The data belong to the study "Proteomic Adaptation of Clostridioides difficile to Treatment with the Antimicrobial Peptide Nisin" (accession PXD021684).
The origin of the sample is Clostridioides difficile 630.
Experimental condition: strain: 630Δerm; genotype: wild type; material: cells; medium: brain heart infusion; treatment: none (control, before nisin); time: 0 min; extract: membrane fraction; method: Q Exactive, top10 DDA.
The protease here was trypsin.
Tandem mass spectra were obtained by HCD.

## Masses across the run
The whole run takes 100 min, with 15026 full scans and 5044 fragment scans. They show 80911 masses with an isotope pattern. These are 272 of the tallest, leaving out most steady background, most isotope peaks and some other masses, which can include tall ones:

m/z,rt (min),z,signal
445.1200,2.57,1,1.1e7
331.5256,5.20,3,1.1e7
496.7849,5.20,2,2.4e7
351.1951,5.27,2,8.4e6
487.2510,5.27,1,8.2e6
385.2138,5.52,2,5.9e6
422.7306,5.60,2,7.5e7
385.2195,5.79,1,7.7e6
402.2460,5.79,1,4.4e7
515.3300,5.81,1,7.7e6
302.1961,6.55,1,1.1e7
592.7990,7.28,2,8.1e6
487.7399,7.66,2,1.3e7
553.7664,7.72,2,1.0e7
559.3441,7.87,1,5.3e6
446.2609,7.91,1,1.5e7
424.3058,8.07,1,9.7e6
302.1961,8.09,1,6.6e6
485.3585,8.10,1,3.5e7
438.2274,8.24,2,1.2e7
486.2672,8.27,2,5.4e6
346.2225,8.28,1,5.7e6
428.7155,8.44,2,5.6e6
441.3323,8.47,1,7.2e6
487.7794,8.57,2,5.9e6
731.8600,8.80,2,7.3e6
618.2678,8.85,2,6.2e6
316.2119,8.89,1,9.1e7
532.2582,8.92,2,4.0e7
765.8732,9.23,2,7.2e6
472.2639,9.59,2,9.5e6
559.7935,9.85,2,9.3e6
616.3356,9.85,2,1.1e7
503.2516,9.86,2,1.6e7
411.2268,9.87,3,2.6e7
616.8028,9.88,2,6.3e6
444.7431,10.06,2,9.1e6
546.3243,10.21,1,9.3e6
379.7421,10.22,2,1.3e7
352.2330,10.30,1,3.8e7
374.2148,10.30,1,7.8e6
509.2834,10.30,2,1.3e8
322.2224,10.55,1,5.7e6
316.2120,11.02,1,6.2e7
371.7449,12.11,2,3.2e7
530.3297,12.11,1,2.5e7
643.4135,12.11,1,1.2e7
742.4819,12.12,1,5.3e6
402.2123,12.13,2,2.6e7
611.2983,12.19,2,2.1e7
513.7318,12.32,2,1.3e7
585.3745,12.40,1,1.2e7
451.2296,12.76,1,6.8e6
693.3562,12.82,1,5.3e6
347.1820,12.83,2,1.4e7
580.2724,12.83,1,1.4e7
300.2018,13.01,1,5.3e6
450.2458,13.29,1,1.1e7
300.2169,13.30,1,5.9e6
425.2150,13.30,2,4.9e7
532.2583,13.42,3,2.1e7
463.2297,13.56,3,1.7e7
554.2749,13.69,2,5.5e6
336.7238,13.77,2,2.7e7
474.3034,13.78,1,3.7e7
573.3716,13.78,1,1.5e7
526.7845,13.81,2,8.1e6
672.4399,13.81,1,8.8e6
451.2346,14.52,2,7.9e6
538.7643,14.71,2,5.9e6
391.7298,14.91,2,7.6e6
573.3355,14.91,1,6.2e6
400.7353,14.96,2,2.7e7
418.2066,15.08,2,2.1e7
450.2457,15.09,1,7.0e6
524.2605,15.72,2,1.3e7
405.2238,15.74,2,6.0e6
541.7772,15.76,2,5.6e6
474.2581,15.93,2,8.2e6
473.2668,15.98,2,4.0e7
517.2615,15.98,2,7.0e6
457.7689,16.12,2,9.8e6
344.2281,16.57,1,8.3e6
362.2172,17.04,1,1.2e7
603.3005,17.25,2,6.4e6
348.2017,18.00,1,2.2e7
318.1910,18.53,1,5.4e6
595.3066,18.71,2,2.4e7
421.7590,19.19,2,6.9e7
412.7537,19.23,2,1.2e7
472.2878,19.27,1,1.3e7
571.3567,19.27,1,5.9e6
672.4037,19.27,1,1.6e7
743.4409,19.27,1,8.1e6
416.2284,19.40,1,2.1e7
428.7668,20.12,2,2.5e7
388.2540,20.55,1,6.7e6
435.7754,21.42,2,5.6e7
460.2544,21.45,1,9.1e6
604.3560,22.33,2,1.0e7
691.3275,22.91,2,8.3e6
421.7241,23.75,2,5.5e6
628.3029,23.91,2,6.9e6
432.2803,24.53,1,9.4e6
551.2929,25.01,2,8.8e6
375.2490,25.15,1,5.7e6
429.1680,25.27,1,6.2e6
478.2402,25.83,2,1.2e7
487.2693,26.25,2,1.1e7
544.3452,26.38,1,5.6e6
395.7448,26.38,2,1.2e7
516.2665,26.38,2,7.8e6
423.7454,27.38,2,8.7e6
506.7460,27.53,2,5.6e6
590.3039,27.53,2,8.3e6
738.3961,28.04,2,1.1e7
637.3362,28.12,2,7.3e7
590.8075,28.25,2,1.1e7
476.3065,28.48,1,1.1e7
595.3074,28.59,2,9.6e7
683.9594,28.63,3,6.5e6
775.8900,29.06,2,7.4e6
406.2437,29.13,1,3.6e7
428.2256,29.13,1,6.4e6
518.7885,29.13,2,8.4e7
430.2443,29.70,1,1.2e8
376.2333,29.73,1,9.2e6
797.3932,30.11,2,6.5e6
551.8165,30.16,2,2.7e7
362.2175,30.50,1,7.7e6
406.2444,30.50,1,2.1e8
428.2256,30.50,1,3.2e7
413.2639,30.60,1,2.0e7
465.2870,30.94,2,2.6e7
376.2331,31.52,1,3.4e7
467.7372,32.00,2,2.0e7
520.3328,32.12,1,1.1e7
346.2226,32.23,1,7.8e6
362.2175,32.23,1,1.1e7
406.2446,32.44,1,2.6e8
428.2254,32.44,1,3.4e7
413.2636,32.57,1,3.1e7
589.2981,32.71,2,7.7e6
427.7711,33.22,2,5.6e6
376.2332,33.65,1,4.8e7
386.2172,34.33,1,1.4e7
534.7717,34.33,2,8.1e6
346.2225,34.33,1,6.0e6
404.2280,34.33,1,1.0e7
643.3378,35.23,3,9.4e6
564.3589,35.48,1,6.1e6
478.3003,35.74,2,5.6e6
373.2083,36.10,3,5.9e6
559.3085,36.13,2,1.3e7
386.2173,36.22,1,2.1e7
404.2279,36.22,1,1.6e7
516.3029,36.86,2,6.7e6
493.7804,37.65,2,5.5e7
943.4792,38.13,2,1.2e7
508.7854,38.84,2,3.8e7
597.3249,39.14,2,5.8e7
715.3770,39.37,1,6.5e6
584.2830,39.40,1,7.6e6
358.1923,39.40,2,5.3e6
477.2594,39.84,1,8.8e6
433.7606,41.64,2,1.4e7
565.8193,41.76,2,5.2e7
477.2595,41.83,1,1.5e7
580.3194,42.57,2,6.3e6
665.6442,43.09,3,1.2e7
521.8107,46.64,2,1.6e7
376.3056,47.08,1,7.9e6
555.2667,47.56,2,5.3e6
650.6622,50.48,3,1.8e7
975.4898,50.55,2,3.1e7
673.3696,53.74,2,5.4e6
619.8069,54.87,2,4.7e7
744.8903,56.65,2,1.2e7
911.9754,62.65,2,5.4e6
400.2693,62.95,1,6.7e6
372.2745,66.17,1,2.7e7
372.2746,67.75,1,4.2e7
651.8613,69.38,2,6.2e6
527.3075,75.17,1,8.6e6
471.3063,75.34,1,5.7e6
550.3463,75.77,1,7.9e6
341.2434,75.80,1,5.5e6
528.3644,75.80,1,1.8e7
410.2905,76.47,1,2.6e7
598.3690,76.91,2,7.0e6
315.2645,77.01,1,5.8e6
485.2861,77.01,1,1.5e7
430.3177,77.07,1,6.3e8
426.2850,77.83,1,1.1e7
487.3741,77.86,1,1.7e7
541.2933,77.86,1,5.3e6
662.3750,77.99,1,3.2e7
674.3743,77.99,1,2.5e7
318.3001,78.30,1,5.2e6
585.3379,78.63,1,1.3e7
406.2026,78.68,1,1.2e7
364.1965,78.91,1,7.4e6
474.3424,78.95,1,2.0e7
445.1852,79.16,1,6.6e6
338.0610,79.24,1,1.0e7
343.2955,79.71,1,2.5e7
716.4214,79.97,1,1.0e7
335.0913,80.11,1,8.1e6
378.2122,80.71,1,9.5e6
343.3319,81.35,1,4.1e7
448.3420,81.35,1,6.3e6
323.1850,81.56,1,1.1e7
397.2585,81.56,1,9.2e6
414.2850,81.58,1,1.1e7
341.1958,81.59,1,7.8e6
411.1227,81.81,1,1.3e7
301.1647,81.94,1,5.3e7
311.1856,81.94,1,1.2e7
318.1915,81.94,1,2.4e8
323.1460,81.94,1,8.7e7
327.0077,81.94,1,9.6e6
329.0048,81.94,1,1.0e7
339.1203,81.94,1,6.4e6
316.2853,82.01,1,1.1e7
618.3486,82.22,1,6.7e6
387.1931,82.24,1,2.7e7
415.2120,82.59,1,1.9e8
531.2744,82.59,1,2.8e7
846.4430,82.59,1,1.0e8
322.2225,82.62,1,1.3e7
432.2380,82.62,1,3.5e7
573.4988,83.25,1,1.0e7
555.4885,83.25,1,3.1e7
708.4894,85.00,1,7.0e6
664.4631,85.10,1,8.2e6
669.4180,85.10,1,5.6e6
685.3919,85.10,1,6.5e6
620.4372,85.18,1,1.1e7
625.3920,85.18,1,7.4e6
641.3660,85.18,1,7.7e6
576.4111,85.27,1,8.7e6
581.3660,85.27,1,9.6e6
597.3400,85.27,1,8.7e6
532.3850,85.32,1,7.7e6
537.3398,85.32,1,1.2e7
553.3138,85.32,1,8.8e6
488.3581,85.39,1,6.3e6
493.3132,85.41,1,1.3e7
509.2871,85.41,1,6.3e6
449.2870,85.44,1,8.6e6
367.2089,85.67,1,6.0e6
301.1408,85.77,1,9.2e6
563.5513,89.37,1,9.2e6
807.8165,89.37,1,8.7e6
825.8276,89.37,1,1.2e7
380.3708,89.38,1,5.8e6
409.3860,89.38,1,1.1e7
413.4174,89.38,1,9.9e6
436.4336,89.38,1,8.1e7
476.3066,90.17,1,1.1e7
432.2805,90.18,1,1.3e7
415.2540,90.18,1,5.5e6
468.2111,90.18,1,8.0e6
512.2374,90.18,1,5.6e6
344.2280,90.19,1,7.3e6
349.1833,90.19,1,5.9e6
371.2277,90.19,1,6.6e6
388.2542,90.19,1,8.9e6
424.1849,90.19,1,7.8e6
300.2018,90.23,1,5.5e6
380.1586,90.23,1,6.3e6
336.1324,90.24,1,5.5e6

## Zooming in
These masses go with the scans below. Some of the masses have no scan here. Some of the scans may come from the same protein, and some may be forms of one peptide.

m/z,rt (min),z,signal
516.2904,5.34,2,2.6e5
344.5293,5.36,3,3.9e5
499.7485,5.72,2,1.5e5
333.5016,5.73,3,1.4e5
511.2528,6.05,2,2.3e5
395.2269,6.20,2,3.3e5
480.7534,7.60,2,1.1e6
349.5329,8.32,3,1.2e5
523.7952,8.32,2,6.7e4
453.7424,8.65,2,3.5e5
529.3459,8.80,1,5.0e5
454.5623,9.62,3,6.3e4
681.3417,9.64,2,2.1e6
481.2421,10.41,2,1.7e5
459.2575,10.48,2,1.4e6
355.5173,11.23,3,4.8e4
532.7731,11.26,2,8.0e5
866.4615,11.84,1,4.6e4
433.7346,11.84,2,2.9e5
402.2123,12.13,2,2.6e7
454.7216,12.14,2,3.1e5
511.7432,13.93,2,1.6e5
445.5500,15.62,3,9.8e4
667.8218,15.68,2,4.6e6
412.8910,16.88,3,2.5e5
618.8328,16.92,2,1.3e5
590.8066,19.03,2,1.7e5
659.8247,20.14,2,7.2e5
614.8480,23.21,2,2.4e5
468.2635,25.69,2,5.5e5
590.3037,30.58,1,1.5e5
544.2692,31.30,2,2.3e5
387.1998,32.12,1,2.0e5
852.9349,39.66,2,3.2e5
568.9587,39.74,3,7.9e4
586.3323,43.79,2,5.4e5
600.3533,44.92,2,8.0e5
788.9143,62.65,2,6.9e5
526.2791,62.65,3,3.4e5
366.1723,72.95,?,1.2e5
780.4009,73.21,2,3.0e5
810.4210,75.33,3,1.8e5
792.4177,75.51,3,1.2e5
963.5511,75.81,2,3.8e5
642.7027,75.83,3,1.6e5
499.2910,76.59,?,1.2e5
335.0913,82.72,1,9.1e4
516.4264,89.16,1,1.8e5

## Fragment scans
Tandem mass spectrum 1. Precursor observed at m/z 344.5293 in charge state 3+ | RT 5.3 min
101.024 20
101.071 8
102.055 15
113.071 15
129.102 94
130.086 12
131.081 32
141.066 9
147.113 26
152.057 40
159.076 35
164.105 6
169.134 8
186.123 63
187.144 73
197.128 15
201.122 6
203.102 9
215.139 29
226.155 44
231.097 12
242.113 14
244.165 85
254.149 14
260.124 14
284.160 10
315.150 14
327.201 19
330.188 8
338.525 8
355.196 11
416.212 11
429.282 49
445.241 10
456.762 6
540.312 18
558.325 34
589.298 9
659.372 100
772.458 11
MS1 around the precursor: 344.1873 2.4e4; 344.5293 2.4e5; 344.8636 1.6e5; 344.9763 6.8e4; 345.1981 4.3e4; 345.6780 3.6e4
Ion assignments: y1 147.11, y2 244.17, y4 429.28, y5 558.33, y6 659.37, y6 2+ 330.19, y7 772.46, b2 159.08, b3 260.12, y1-H2O 129.10, y1-NH3 130.09, y2-H2O 226.16, y5-H2O 540.31, y9-H2O 2+ 456.76, b2-H2O 141.07, b3-H2O 242.11, b4-H2O 355.20, a2 131.08, precursor-H2O 3+ 338.53, internal GK 186.12, internal TI-CO 187.14, internal TI-H2O 197.13, internal TE-CO 203.10, internal TI 215.14, internal TE 231.10, internal TEGK 416.21, immonium E 102.06
Sequence: TGTITEGKPK (confidence 99%)

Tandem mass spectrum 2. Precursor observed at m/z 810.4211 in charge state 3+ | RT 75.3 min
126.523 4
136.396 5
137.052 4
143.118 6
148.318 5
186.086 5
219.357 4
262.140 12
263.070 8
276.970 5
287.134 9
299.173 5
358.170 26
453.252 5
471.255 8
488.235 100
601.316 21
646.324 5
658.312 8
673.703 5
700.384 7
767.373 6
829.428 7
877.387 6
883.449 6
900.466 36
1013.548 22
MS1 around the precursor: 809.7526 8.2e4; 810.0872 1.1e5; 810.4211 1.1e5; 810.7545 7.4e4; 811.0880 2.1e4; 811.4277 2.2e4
Ion assignments: y2 262.14, y4 488.24, y5 601.32, y6 700.38, y7 829.43, y8 900.47, y9 1013.55, b3 287.13, b4 358.17, b5 471.26, b8-NH3 767.37, internal AN 186.09, internal DM(ox) 263.07
Sequence: TANAIANQVGIDM(ox)VLAEVLPEDK at M+2 (confidence 99%)

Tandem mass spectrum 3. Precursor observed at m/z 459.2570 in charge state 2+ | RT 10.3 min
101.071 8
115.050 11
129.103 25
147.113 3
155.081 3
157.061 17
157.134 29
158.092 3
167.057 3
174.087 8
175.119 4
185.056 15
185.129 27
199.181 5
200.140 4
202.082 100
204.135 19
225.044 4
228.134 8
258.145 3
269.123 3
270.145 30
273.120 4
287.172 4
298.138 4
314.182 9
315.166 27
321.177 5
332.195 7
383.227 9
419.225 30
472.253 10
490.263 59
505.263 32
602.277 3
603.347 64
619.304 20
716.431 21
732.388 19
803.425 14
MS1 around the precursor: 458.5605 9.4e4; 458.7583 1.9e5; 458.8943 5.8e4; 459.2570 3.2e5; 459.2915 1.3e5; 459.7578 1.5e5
Ion assignments: y1 147.11, y2 204.14, y3 332.20, y4 419.23, y5 490.26, y6 603.35, y7 716.43, b2 202.08, b3 315.17, y1-H2O 129.10, y3-H2O 314.18, y5-H2O 472.25, b2-NH3 185.06, b3-NH3 298.14, a2 174.09, a3 287.17, internal LA-CO 157.13, internal LA 185.13, internal NI-CO 200.14, internal NI 228.13, internal SQG 273.12, immonium Q 101.07
Sequence: SNILASQGK (confidence 50%); SNLLASQGK (confidence 50%)

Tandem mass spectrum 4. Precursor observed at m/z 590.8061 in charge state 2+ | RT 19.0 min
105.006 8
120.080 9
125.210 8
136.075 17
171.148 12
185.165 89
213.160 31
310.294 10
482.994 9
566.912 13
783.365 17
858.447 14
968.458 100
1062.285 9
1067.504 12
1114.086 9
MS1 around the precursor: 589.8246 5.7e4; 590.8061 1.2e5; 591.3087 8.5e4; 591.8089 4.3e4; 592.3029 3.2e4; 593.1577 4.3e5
Ion assignments: none
Sequence: unknown

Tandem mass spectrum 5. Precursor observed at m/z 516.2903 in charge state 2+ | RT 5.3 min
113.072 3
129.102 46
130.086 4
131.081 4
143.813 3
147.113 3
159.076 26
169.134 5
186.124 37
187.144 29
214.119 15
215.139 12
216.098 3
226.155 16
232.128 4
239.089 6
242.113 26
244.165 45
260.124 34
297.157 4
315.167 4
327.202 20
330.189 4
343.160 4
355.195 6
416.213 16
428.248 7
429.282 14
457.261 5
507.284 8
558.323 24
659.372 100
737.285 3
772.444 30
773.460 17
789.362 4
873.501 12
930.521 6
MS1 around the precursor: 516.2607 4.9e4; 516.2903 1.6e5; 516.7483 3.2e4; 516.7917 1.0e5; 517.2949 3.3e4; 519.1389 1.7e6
Same neutral mass as scan 1, at another charge and at about the same time. Recurring here: that scan's b2, b3, y1, y2, y4, y5, y6 and y6 2+.
Ion assignments: y1 147.11, y2 244.17, y4 429.28, y5 558.32, y6 659.37, y6 2+ 330.19, y8 873.50, y9 930.52, b2 159.08, b3 260.12, y1-H2O 129.10, y1-NH3 130.09, y2-H2O 226.16, y8-H2O 2+ 428.25, b3-H2O 242.11, b4-H2O 355.20, a2 131.08, a3 232.13, precursor-H2O 2+ 507.28, internal GK 186.12, internal TI-CO 187.14, internal TI 215.14, internal EGK-H2O 297.16, internal EGK 315.17, internal TEGK 416.21
Sequence: TGTITEGKPK (confidence 99%)

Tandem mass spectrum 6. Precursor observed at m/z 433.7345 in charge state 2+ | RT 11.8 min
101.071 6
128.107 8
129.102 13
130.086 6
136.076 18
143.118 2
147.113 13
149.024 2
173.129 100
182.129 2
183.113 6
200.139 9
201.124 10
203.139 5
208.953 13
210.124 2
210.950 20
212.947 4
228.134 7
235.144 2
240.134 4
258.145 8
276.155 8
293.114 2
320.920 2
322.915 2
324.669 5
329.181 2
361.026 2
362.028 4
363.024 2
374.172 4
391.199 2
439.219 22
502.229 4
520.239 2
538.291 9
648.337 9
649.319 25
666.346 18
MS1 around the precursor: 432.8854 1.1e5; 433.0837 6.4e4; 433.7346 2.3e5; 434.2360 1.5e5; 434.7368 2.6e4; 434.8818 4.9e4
Ion assignments: y1 147.11, y2 276.16, y3 439.22, y4 538.29, y5 666.35, b2 201.12, b3 329.18, y1-H2O 129.10, y1-NH3 130.09, y2-H2O 258.15, y5-H2O 648.34, y5-NH3 649.32, y5-H2O 2+ 324.67, b2-H2O 183.11, a2 173.13, internal QV-CO 200.14, internal QV 228.13, internal YE 293.11, internal QVY 391.20, internal QVYE 520.24, immonium Q 101.07, immonium Y 136.08
Sequence: SIQVYEK (confidence 99%)

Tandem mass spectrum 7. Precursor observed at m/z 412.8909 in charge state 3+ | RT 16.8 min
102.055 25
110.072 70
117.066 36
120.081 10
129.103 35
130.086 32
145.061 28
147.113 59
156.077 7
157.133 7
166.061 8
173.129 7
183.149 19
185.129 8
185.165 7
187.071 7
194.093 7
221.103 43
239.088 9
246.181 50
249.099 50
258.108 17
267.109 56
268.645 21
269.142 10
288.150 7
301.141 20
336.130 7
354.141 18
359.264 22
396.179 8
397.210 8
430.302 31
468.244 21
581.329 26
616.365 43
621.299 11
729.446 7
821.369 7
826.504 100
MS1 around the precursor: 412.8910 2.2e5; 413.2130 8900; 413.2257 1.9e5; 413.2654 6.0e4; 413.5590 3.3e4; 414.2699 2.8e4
Ion assignments: y1 147.11, y2 246.18, y3 359.26, y4 430.30, y6 616.37, y7 729.45, y8 826.50, b2 145.06, b6 621.30, y1-H2O 129.10, y1-NH3 130.09, a2 117.07, internal AI-CO 157.13, internal AI 185.13, internal GE 187.07, internal EH-H2O 249.10, internal GEA 258.11, internal EH 267.11, internal SEH-H2O 336.13, internal SEH 354.14, internal PLGE 397.21, internal PLGEA 468.24, internal PLGEAI 581.33, immonium E 102.06, immonium H 110.07
Sequence: GSEHPLGEAIVK (confidence 99%)

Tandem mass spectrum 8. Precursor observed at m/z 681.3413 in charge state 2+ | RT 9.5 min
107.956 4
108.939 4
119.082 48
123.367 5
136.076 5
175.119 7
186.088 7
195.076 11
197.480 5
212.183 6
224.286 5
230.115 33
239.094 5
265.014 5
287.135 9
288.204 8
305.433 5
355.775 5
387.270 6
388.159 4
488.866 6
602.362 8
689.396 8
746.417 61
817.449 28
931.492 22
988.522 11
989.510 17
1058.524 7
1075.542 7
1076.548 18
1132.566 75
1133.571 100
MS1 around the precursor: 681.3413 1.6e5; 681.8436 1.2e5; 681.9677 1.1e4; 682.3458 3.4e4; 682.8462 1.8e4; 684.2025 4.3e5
Ion assignments: y1 175.12, y2 288.20, y3 387.27, y5 602.36, y6 689.40, y7 746.42, y8 817.45, y9 931.49, y10 988.52, y11 1075.54, y12 1132.57, b2 230.12, b3 287.14, y11-NH3 1058.52, internal QG 186.09, y12 13C 1133.57
Sequence: TQGSGNAGSTNVLR (confidence 99%)

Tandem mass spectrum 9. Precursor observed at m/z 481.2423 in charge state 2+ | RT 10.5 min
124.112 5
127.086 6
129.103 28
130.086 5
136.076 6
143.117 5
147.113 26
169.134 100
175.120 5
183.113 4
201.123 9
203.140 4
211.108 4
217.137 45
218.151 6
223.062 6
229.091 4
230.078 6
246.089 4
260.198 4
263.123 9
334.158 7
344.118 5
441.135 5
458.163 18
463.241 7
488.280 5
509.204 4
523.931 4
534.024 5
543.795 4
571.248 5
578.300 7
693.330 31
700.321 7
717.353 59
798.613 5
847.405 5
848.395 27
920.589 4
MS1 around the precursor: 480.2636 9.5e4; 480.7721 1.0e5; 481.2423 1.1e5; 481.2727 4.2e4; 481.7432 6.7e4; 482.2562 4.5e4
Ion assignments: y1 147.11, y2 260.20, y4 488.28, y6 717.35, y7 848.40, y1-H2O 129.10, y1-NH3 130.09, y6-NH3 700.32, a2 217.14, internal NDN 344.12, internal NDNN 458.16
Sequence: LMNDNNIK (confidence 90%)

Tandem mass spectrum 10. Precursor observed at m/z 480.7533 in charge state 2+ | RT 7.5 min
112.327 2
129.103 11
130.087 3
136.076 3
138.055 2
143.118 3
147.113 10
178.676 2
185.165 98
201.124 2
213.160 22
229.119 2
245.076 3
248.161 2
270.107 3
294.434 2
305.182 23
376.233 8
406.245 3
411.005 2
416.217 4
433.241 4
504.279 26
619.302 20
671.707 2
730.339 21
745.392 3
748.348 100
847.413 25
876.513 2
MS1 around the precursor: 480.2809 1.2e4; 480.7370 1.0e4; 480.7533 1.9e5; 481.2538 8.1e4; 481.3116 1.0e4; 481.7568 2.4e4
Ion assignments: y1 147.11, y2 248.16, y3 305.18, y4 433.24, y5 504.28, y6 619.30, y7 748.35, y8 847.41, b2 213.16, y1-H2O 129.10, y1-NH3 130.09, y4-NH3 416.22, y7-H2O 730.34, a2 185.17, internal VE-CO 201.12, internal VE 229.12, internal ED 245.08
Sequence: LVEDAQGTK (confidence 99%)

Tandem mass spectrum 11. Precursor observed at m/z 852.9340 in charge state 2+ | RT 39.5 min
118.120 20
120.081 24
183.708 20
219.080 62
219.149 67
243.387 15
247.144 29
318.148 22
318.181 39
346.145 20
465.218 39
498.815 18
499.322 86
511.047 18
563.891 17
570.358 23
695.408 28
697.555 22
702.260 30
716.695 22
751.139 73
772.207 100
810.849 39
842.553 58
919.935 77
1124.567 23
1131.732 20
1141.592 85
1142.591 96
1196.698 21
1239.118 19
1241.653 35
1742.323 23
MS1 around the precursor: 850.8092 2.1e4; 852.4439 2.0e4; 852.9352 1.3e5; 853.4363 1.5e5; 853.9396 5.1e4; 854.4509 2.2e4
Ion assignments: y5 499.32, y6 570.36, y12 1141.59, b2 247.14, b3 318.18, b4 465.22, y12-NH3 1124.57, a2 219.15, internal VAM(ox) 318.15, immonium F 120.08, y12 13C 1142.59
Sequence: FVAM(ox)VGDGINDAPALAK (confidence 90%)

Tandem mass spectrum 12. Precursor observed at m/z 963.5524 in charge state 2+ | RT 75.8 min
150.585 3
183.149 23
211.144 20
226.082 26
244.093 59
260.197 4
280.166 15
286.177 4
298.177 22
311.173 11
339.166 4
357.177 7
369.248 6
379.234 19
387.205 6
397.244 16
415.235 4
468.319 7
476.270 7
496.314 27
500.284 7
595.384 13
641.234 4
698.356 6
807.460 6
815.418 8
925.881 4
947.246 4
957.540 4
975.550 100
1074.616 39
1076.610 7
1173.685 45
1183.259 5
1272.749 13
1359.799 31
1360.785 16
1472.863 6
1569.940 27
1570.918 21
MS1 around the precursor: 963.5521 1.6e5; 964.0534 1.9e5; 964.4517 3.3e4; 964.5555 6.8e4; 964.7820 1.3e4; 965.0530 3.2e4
Ion assignments: y2 260.20, y4 476.27, y7 807.46, y9 975.55, y10 1074.62, y11 1173.69, y12 1272.75, y13 1359.80, y14 1472.86, b2 244.09, b3 357.18, y9-H2O 957.54, b2-H2O 226.08, b3-H2O 339.17, internal IP-CO 183.15, internal IP 211.14, internal PLS-H2O 280.17, internal SVV 286.18, internal PLS 298.18, internal PAFA 387.21, internal PLSV 397.24, internal VPAF 415.24, internal PLSVV 496.31, internal PAFAI 500.28, internal PLSVVV 595.38
Sequence: ENIPLSVVVPAFAISELK (confidence 99%)

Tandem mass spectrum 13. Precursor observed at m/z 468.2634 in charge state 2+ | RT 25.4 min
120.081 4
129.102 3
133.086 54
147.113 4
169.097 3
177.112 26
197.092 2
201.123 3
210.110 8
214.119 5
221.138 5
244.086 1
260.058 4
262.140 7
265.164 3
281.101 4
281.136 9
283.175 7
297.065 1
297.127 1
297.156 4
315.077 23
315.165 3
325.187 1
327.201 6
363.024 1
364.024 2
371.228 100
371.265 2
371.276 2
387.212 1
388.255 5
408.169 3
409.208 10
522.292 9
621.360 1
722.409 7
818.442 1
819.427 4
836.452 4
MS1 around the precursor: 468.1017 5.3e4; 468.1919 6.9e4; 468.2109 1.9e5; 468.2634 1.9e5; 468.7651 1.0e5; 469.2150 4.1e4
Ion assignments: y1 147.11, y2 262.14, y3 409.21, y4 522.29, y5 621.36, y6 722.41, y7 836.45, b2 214.12, b3 315.17, y1-H2O 129.10, y7-H2O 818.44, y7-NH3 819.43, b2-NH3 197.09, b3-H2O 297.16, immonium F 120.08
Sequence: VNTVIFDK (confidence 99%)

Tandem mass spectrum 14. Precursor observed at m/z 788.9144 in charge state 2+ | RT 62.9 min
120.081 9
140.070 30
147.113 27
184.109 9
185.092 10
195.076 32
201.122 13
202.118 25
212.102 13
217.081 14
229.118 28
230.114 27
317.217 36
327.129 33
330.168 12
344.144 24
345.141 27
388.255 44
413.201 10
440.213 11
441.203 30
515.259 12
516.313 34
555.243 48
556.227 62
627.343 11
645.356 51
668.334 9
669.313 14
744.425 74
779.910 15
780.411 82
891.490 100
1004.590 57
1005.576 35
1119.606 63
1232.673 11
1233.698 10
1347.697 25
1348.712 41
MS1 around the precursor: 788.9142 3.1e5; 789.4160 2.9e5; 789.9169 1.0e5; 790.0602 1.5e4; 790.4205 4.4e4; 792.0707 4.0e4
Ion assignments: y1 147.11, y3 317.22, y4 388.26, y5 516.31, y6 645.36, y7 744.43, y8 891.49, y10 1119.61, y11 1232.67, b2 230.11, b3 345.14, y6-H2O 627.34, b2-H2O 212.10, b3-H2O 327.13, b4-H2O 440.21, b4-NH3 441.20, b5-H2O 555.24, b5-NH3 556.23, b6-NH3 669.31, a2 202.12, precursor-H2O 2+ 779.91, internal DL-CO 201.12, internal TD 217.08, internal DL 229.12, internal TDL 330.17, internal DLD 344.14, immonium F 120.08
Sequence: QTDLDLFVEQAGLK (confidence 99%)

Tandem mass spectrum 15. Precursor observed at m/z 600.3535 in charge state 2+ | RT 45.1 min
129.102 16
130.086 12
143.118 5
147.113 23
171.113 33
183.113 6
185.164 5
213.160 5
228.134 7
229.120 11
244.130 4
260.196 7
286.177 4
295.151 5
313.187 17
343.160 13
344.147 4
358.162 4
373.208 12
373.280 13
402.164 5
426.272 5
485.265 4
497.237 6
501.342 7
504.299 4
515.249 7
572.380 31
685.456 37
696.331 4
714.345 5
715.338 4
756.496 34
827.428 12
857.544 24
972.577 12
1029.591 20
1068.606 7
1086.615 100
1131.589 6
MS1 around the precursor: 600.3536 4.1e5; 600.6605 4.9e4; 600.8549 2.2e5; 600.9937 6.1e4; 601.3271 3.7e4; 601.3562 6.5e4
Ion assignments: y1 147.11, y2 260.20, y3 373.28, y4 501.34, y5 572.38, y6 685.46, y7 756.50, y8 857.54, y9 972.58, y10 1029.59, y11 1086.62, b2 171.11, b3 228.13, b4 343.16, b6 515.25, b9 827.43, y1-H2O 129.10, y1-NH3 130.09, y11-H2O 1068.61, b6-H2O 497.24, a2 143.12, internal TAL 286.18, internal LAQ 313.19, internal LAQI 426.27
Sequence: IGGDTALAQIIK (confidence 99%)

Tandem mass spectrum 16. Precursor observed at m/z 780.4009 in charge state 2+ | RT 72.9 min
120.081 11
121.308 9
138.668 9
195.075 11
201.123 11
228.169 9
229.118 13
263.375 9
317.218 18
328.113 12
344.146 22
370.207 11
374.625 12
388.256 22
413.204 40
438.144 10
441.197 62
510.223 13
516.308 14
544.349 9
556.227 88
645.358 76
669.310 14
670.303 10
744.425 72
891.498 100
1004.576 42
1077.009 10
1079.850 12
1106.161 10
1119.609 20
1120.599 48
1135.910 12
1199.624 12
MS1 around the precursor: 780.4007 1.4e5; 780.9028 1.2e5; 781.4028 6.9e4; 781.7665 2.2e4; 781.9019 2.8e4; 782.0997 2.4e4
Relative to scan 14, the neutral mass is about 17.03 Da lighter. The peaks in common include scan 14's y3, y4, y5, y6, y7, y8 and y10. Shifted by that mass: scan 14's b3 to 328.11.
Ion assignments: y3 317.22, y4 388.26, y5 516.31, y6 645.36, y7 744.43, y8 891.50, y9 1004.58, y10 1119.61, b3 328.11, b4 441.20, b5 556.23, b6 669.31, b2-H2O 195.08, a4 413.20, internal DL-CO 201.12, internal DL 229.12, internal DLD 344.15, internal QAGL 370.21, immonium F 120.08
Sequence: (pyro)-QTDLDLFVEQAGLK (confidence 99%)

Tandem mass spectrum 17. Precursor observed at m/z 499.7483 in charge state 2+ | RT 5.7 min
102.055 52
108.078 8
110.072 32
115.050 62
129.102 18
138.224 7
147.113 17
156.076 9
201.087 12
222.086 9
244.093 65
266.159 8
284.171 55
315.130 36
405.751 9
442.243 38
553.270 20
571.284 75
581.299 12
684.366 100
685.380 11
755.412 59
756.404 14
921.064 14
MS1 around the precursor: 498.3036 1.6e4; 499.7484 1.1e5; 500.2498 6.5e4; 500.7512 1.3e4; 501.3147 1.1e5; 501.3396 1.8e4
Ion assignments: y1 147.11, y2 284.17, y4 442.24, y5 571.28, y6 684.37, y7 755.41, b2 115.05, b3 244.09, b4 315.13, y1-H2O 129.10, y2-H2O 266.16, y5-H2O 553.27, internal EA 201.09, immonium E 102.06, immonium H 110.07
Sequence: GGEALESAHK (confidence 99%)

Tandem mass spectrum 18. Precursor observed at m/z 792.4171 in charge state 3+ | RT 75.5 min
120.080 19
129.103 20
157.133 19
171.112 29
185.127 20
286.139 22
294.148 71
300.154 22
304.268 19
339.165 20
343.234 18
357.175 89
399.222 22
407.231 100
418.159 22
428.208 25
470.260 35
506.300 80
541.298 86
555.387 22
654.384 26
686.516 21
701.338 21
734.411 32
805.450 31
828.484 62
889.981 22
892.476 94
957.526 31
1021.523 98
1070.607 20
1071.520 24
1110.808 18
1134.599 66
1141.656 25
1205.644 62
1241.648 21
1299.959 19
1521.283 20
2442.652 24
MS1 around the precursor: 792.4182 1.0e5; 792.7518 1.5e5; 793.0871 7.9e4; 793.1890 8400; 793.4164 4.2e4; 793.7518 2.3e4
Ion assignments: y2 294.15, y3 407.23, y4 506.30, y6 734.41, y7 805.45, y8 892.48, y9 1021.52, y10 1134.60, y11 1205.64, b3 300.15, b4 357.18, b5 470.26, b6 541.30, b7 654.38, b12 1071.52, b14 1241.65, y1-H2O 129.10, y3-CH4SO 343.23, y5-CH4SO 555.39, y8-CH4SO 828.48, y9-CH4SO 957.53, y10-CH4SO 1070.61, b4-H2O 339.17, internal IA-CO 157.13, internal IG 171.11, internal IA 185.13, internal DIG 286.14, internal DIGI 399.22
Sequence: ADIGIAIGSGTDVAIESADIVLM(ox)K (confidence 99%)

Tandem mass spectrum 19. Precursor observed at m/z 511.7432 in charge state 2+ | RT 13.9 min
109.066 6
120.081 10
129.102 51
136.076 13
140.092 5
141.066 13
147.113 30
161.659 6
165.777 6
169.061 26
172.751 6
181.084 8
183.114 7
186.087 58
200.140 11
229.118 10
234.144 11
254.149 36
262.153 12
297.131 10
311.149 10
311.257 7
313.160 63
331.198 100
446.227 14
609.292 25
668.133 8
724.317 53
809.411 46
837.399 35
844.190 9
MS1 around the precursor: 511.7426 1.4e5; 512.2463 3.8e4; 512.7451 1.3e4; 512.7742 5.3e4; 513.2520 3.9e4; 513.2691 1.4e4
Ion assignments: y1 147.11, y2 234.14, y3 331.20, y4 446.23, y5 609.29, y6 724.32, y7 837.40, b2 186.09, y1-H2O 129.10, b2-NH3 169.06, internal ID 229.12, immonium Y 136.08
Sequence: ANIDYDPSK (confidence 99%)

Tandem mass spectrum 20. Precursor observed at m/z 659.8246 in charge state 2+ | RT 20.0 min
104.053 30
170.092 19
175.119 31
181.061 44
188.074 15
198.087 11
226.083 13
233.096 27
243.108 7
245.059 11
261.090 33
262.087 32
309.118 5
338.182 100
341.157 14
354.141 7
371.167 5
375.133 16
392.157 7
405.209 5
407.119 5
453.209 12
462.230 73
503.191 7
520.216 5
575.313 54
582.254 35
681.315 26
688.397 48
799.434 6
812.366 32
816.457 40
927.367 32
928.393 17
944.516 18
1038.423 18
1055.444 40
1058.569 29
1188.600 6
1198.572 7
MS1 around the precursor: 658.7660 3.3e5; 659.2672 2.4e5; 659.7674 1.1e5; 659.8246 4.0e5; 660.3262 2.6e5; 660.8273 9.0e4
Ion assignments: y1 175.12, y3 405.21, y4 462.23, y5 575.31, y6 688.40, y7 816.46, y8 944.52, b2 261.09, b3 375.13, b4 503.19, y7-NH3 799.43, a2 233.10, internal NQ 243.11, internal NQQ 371.17, immonium M 104.05
Sequence: MENQQLLGTER (confidence 99%)
Likely co-fragmented peptide: NM(ox)QDMVEDYR (2+), giving b2 262.09, y2 338.18, y3 453.21, y4 582.25, y5 681.32, y8 1055.44

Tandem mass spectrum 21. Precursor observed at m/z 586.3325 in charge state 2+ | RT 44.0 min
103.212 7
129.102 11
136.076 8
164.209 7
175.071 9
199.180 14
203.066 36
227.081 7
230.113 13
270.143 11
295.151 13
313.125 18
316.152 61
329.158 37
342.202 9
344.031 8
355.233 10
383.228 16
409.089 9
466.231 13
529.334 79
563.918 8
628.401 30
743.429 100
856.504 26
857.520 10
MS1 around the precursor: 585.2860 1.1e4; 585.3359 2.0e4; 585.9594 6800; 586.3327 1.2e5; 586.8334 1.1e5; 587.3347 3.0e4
Ion assignments: y5 529.33, y6 628.40, y7 743.43, y8 856.50, b2 203.07, b3 316.15, y1-H2O 129.10, a2 175.07, internal PTA 270.14, internal DLI 342.20, internal PTAI 383.23
Sequence: SDLIDVPTAIK (confidence 99%)

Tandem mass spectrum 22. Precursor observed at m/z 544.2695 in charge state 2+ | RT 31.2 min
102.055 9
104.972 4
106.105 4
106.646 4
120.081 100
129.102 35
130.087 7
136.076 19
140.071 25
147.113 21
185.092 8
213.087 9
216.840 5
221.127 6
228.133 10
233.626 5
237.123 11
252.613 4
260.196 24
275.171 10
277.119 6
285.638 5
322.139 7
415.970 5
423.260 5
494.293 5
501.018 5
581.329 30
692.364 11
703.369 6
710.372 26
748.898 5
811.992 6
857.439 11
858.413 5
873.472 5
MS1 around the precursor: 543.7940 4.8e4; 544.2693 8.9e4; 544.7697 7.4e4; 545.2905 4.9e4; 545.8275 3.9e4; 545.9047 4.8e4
Ion assignments: y1 147.11, y2 260.20, y3 423.26, y4 494.29, y5 581.33, y6 710.37, y7 857.44, y1-H2O 129.10, y1-NH3 130.09, y6-H2O 692.36, b2-H2O 213.09, a1 102.06, internal FE 277.12, internal SAY 322.14, immonium F 120.08, immonium Y 136.08
Sequence: ETFESAYLK (confidence 99%)

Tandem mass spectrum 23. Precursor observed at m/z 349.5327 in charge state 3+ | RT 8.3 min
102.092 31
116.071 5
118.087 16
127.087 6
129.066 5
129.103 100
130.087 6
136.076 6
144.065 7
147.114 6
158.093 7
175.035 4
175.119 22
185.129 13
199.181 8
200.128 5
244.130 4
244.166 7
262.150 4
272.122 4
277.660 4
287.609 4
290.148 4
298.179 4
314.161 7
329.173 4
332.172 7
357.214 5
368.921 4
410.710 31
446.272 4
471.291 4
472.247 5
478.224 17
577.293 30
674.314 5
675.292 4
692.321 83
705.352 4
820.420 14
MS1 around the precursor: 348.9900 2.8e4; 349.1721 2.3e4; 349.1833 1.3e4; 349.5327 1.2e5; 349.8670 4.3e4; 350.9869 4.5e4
Ion assignments: y1 175.12, y2 262.15, y4 478.22, y5 577.29, y6 692.32, y7 820.42, y7 2+ 410.71, y1-NH3 158.09, y6-H2O 674.31, y6-NH3 675.29, a2 199.18, internal KD 244.13, internal IKD 357.21
Sequence: IIKDVESSR (confidence 99%)

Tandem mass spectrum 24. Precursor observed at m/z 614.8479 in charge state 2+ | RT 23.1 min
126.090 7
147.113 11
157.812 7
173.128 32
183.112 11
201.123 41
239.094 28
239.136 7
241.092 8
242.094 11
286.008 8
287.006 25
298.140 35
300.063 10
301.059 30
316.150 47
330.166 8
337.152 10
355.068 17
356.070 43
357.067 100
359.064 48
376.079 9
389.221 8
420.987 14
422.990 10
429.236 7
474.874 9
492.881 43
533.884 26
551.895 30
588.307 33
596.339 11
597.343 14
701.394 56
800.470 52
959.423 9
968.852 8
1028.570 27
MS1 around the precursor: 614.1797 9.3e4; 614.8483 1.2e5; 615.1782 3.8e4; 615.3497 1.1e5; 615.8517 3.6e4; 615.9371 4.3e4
Ion assignments: y1 147.11, y5 588.31, y6 701.39, y7 800.47, y9 1028.57, b2 201.12, b3 316.15, b4 429.24, b2-H2O 183.11, b3-H2O 298.14, a2 173.13, internal TDI 330.17
Sequence: VTDIVLNNNVK (confidence 99%)

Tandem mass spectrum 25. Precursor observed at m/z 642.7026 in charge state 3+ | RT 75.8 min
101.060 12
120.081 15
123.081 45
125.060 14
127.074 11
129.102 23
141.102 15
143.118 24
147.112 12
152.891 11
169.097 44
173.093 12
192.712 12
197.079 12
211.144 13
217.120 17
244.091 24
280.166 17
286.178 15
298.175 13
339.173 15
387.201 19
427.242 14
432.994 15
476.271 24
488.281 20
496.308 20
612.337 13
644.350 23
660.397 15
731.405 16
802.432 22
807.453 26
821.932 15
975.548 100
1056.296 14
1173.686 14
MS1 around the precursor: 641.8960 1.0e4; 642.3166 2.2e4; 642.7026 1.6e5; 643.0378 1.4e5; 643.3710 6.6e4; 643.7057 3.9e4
Same neutral mass as scan 12, in a different charge state and at about the same time. Recurring here: that scan's b2, y4, y7, y9 and y11.
Ion assignments: y1 147.11, y4 476.27, y6 660.40, y7 807.45, y9 975.55, y9 2+ 488.28, y11 1173.69, b2 244.09, y1-H2O 129.10, y5-H2O 2+ 286.18, internal PLS-H2O 280.17, internal PLS 298.18, internal PAFA 387.20, internal PLSVV 496.31, immonium F 120.08
Sequence: ENIPLSVVVPAFAISELK (confidence 90%)

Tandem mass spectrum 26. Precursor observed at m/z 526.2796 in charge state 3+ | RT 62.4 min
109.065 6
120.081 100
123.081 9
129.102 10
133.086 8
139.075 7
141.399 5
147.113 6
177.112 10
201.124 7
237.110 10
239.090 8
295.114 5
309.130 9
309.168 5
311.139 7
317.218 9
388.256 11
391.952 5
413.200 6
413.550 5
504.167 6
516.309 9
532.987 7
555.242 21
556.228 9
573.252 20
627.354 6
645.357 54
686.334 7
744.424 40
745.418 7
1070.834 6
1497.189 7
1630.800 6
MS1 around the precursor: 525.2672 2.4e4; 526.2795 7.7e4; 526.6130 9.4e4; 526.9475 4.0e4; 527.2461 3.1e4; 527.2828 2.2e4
The same neutral mass as scan 14, in a different charge state and at about the same time. Shared peaks include that scan's y1, y3, y4, y5, y6 and y7.
Ion assignments: y1 147.11, y3 317.22, y4 388.26, y5 516.31, y6 645.36, y7 744.42, b5 573.25, b6 686.33, y1-H2O 129.10, b5-H2O 555.24, b5-NH3 556.23, immonium F 120.08
Sequence: QTDLDLFVEQAGLK (confidence 99%)

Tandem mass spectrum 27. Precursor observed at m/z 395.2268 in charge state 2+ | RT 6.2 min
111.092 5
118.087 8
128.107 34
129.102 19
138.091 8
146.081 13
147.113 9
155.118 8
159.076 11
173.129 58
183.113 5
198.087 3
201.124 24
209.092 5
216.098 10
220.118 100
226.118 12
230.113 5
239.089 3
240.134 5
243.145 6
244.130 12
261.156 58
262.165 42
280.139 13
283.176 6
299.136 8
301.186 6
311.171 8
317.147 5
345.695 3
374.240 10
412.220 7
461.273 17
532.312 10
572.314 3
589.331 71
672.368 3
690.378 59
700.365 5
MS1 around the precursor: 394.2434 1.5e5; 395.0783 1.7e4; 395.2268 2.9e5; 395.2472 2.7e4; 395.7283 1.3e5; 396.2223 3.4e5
Ion assignments: y1 147.11, y2 261.16, y3 374.24, y4 461.27, y5 532.31, y6 589.33, y7 690.38, y7 2+ 345.70, b2 201.12, y1-H2O 129.10, y2-H2O 243.15, y2-NH3 244.13, y7-H2O 672.37, b2-H2O 183.11, b3-H2O 240.13, b4-H2O 311.17, a2 173.13, internal TG 159.08, internal GAS-H2O 198.09, internal GAS 216.10, internal TGA 230.11, internal TGAS 317.15
Sequence: VTGASINK (confidence 99%)

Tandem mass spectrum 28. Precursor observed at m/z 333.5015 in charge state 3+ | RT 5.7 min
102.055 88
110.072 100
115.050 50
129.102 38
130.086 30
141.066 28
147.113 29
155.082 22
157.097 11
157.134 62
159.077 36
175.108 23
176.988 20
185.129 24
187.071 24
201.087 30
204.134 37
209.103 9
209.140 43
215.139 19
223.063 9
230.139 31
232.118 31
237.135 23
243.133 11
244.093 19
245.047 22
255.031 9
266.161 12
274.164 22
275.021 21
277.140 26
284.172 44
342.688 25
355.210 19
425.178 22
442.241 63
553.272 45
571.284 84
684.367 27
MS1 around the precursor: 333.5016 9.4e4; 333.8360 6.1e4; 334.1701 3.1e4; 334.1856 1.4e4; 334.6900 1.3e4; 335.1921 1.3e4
Same neutral mass as scan 17, in a different charge state and at about the same time. Shared peaks include scan 17's b2, b3, y1, y2, y4, y5 and y6.
Ion assignments: y1 147.11, y2 284.17, y3 355.21, y4 442.24, y5 571.28, y6 684.37, y6 2+ 342.69, b2 115.05, b3 244.09, y1-H2O 129.10, y1-NH3 130.09, y2-H2O 266.16, y5-H2O 553.27, y5-H2O 2+ 277.14, internal SA-H2O 141.07, internal AL-CO 157.13, internal SA 159.08, internal AL 185.13, internal GE 187.07, internal EA 201.09, internal AH 209.10, internal LE-CO 215.14, internal LE 243.13, internal ESAH 425.18, immonium E 102.06, immonium H 110.07
Sequence: GGEALESAHK (confidence 99%)

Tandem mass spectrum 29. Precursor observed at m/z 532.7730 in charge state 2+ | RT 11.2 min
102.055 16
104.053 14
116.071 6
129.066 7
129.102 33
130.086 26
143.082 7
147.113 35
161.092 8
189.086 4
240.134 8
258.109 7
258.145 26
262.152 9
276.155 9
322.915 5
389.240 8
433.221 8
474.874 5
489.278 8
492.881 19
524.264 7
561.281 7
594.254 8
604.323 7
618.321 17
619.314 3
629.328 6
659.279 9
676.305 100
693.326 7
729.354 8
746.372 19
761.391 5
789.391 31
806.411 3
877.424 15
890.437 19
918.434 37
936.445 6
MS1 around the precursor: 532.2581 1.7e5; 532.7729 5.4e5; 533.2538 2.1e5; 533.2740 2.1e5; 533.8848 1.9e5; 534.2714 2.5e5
Ion assignments: y1 147.11, y2 276.16, y3 389.24, b3 433.22, b4 561.28, b5 676.31, b6 789.39, b7 918.43, y1-H2O 129.10, y1-NH3 130.09, y2-H2O 258.15, y7-H2O 890.44, b5-NH3 659.28, a6 761.39, precursor-NH3 2+ 524.26, internal EQ 258.11, immonium E 102.06
Sequence: RFEQDLEK (confidence 99%)

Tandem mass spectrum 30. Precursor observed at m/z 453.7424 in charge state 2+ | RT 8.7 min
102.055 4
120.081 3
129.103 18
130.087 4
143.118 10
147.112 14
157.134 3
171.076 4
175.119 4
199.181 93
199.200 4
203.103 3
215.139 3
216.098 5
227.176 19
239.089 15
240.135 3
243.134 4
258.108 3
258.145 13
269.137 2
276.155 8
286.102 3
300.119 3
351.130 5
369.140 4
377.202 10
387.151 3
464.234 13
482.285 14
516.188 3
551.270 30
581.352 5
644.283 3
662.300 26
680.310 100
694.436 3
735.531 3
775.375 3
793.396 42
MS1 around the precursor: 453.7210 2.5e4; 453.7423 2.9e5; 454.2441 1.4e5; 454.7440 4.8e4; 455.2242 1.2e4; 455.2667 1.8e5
Ion assignments: y1 147.11, y2 276.16, y3 377.20, y4 464.23, y5 551.27, y6 680.31, y7 793.40, b2 227.18, y1-H2O 129.10, y1-NH3 130.09, y2-H2O 258.15, y6-H2O 662.30, y7-H2O 775.38, a2 199.18, internal LE-CO 215.14, internal LE 243.13, immonium E 102.06
Sequence: LLESSTEK (confidence 99%)

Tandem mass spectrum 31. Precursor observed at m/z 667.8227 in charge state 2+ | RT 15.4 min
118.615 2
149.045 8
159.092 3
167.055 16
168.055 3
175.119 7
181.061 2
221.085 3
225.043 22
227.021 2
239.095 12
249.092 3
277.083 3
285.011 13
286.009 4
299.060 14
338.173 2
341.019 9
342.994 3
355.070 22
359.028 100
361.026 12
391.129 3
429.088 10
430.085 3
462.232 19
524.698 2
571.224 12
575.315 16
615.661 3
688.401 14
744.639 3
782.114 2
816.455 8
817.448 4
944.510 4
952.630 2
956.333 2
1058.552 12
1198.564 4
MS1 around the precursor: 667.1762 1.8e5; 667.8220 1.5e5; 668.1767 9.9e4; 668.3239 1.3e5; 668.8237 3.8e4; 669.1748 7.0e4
Against scan 20, this peptide measures about 16.00 Da heavier. The peaks in common include that scan's y1, y4, y5, y6, y7 and y8. Moved by the same mass: scan 20's b2 to 277.08, b3 to 391.13.
Ion assignments: y1 175.12, y4 462.23, y5 575.32, y6 688.40, y7 816.46, y8 944.51, y9 1058.55, b2 277.08, b3 391.13, a2 249.09
Sequence: M(ox)ENQQLLGTER (confidence 99%)

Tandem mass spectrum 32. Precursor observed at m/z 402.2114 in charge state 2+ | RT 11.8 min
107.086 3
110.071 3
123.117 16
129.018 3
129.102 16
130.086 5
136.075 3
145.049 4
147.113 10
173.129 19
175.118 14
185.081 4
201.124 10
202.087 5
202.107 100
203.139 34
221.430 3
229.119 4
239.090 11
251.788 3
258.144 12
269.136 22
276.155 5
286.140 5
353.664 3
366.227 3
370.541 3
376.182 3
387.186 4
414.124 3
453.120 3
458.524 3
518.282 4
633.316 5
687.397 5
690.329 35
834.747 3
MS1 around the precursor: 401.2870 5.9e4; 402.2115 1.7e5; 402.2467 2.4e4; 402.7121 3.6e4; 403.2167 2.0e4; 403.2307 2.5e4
Ion assignments: y1 147.11, y2 276.16, y4 518.28, y6 690.33, b3 286.14, y1-H2O 129.10, y1-NH3 130.09, y3-H2O 387.19, a3 258.14
Sequence: LGDLEEK (confidence 95%)

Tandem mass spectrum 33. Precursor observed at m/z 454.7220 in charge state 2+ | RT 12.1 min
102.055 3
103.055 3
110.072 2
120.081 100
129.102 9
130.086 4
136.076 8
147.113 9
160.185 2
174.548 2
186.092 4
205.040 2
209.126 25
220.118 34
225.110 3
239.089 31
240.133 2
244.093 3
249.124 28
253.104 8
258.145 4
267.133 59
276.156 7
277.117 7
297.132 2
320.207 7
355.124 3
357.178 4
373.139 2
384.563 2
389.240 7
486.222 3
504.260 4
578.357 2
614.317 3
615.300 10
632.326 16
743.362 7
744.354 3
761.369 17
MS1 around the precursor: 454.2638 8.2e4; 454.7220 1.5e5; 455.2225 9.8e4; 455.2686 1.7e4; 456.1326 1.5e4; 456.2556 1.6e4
Compared with scan 29, the neutral mass is about 156.10 Da lighter. Recurring here: that scan's y1, y2 and y3. Shifted by that mass: that scan's b3 to 277.12 (b2 here).
Ion assignments: y1 147.11, y2 276.16, y3 389.24, y5 632.33, y6 761.37, b2 277.12, y1-H2O 129.10, y1-NH3 130.09, y2-H2O 258.15, y5-H2O 614.32, y5-NH3 615.30, y6-H2O 743.36, a2 249.12, internal QD 244.09, internal EQD-H2O 355.12, internal QDL 357.18, internal EQD 373.14, internal EQDL 486.22, immonium E 102.06, immonium F 120.08
Sequence: FEQDLEK (confidence 99%)

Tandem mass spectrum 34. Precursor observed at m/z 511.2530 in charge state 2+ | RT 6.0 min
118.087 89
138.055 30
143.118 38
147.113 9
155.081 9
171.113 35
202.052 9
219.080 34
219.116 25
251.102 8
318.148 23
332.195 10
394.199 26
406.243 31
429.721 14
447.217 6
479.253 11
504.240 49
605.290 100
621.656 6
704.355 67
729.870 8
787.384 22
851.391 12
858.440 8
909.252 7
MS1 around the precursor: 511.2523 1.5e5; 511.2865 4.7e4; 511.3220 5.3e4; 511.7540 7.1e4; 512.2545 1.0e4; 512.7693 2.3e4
Ion assignments: y1 147.11, y3 332.20, y4 447.22, y5 504.24, y6 605.29, y7 704.36, y8 851.39, b2 171.11, b3 318.15, a2 143.12, precursor-CH4SO 2+ 479.25, internal AM(ox) 219.08
Sequence: VAM(ox)VTGDNAK (confidence 99%)

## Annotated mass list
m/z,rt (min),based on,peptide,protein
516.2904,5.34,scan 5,TGTITEGKPK,Copper-exporting P-type ATPase (Q185Q4)
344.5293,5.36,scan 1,TGTITEGKPK,Copper-exporting P-type ATPase (Q185Q4)
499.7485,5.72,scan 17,GGEALESAHK,Copper-exporting P-type ATPase (Q185Q4)
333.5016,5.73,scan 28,GGEALESAHK,Copper-exporting P-type ATPase (Q185Q4)
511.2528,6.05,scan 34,VAM(ox)VTGDNAK,Copper-exporting P-type ATPase (Q185Q4)
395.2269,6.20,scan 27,VTGASINK,Copper-exporting P-type ATPase (Q185Q4)
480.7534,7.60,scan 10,LVEDAQGTK,Copper-exporting P-type ATPase (Q185Q4)
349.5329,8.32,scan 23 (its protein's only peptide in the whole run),IIKDVESSR,mprF (rests on one peptide)
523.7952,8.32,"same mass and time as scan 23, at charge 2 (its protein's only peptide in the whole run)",IIKDVESSR,mprF (rests on one peptide)
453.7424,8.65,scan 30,LLESSTEK,DNA mismatch repair ATPase MutS (Q180Q6)
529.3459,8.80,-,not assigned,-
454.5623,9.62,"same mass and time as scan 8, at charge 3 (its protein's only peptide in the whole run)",TQGSGNAGSTNVLR,plsY (rests on one peptide)
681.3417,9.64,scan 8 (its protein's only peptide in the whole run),TQGSGNAGSTNVLR,plsY (rests on one peptide)
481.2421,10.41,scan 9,LMNDNNIK,Copper-exporting P-type ATPase (Q185Q4)
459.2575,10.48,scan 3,SNILASQGK (I or L uncertain),Copper-exporting P-type ATPase (Q185Q4)
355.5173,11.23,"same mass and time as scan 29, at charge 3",RFEQDLEK,dltB
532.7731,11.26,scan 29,RFEQDLEK,dltB
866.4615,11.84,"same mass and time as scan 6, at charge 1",SIQVYEK,DNA mismatch repair ATPase MutS (Q180Q6)
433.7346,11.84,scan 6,SIQVYEK,DNA mismatch repair ATPase MutS (Q180Q6)
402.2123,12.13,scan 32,LGDLEEK,Copper-exporting P-type ATPase (Q185Q4)
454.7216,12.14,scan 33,FEQDLEK,dltB
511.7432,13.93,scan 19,ANIDYDPSK,Copper-exporting P-type ATPase (Q185Q4)
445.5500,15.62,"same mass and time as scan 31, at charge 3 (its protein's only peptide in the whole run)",M(ox)ENQQLLGTER,Multidrug export protein MepA (Q18C61) (rests on one peptide)
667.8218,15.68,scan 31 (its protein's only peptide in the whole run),M(ox)ENQQLLGTER,Multidrug export protein MepA (Q18C61) (rests on one peptide)
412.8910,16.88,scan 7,GSEHPLGEAIVK,Copper-exporting P-type ATPase (Q185Q4)
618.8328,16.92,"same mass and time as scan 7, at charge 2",GSEHPLGEAIVK,Copper-exporting P-type ATPase (Q185Q4)
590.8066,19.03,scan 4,not assigned,-
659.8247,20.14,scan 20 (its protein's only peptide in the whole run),MENQQLLGTER,Multidrug export protein MepA (Q18C61) (rests on one peptide)
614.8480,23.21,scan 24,VTDIVLNNNVK,Copper-exporting P-type ATPase (Q185Q4)
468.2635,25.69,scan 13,VNTVIFDK,Copper-exporting P-type ATPase (Q185Q4)
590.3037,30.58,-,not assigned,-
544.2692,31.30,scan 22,ETFESAYLK,DNA mismatch repair ATPase MutS (Q180Q6)
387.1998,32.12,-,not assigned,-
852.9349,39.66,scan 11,FVAM(ox)VGDGINDAPALAK,Copper-exporting P-type ATPase (Q185Q4)
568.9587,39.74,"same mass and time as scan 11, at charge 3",FVAM(ox)VGDGINDAPALAK,Copper-exporting P-type ATPase (Q185Q4)
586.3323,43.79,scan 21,SDLIDVPTAIK,Copper-exporting P-type ATPase (Q185Q4)
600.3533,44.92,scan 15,IGGDTALAQIIK,Copper-exporting P-type ATPase (Q185Q4)
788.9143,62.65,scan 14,QTDLDLFVEQAGLK,fliP
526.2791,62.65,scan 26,QTDLDLFVEQAGLK,fliP
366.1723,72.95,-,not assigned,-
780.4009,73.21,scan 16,(pyro)-QTDLDLFVEQAGLK,fliP
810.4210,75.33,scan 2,TANAIANQVGIDM(ox)VLAEVLPEDK at M+2,Copper-exporting P-type ATPase (Q185Q4)
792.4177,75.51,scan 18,ADIGIAIGSGTDVAIESADIVLM(ox)K,Copper-exporting P-type ATPase (Q185Q4)
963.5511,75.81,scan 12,ENIPLSVVVPAFAISELK,fliP
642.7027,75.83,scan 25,ENIPLSVVVPAFAISELK,fliP
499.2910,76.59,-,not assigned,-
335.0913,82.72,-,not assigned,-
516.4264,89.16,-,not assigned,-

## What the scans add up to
- Scans 1, 2, 3, 5, 7, 9, 10, 11, 13, 15, 17, 18, 19, 21, 24, 27, 28, 32 and 34: 17 peptides of Copper-exporting P-type ATPase (CD630_21150, Q185Q4). These scans cover residues 118-126, 384-391, 402-422, 502-540, 554-565, 604-627, 666-698 and 711-762 of its 833 residues.
- Scans 6, 22 and 30: 3 peptides of DNA mismatch repair ATPase MutS (CD630_34080, Q180Q6). These scans cover residues 9-16, 274-280 and 288-296 of its 598 residues.
- Scans 12, 14, 16, 25 and 26: 2 peptides of Flagellar biosynthetic protein FliP (fliP, Q18D01). These scans cover residues 120-133 and 140-157 of its 221 residues.
- Scans 29 and 33: 2 peptides of Teichoic acid D-alanyltransferase (dltB, Q183T7). These scans cover residues 161-168 of its 382 residues.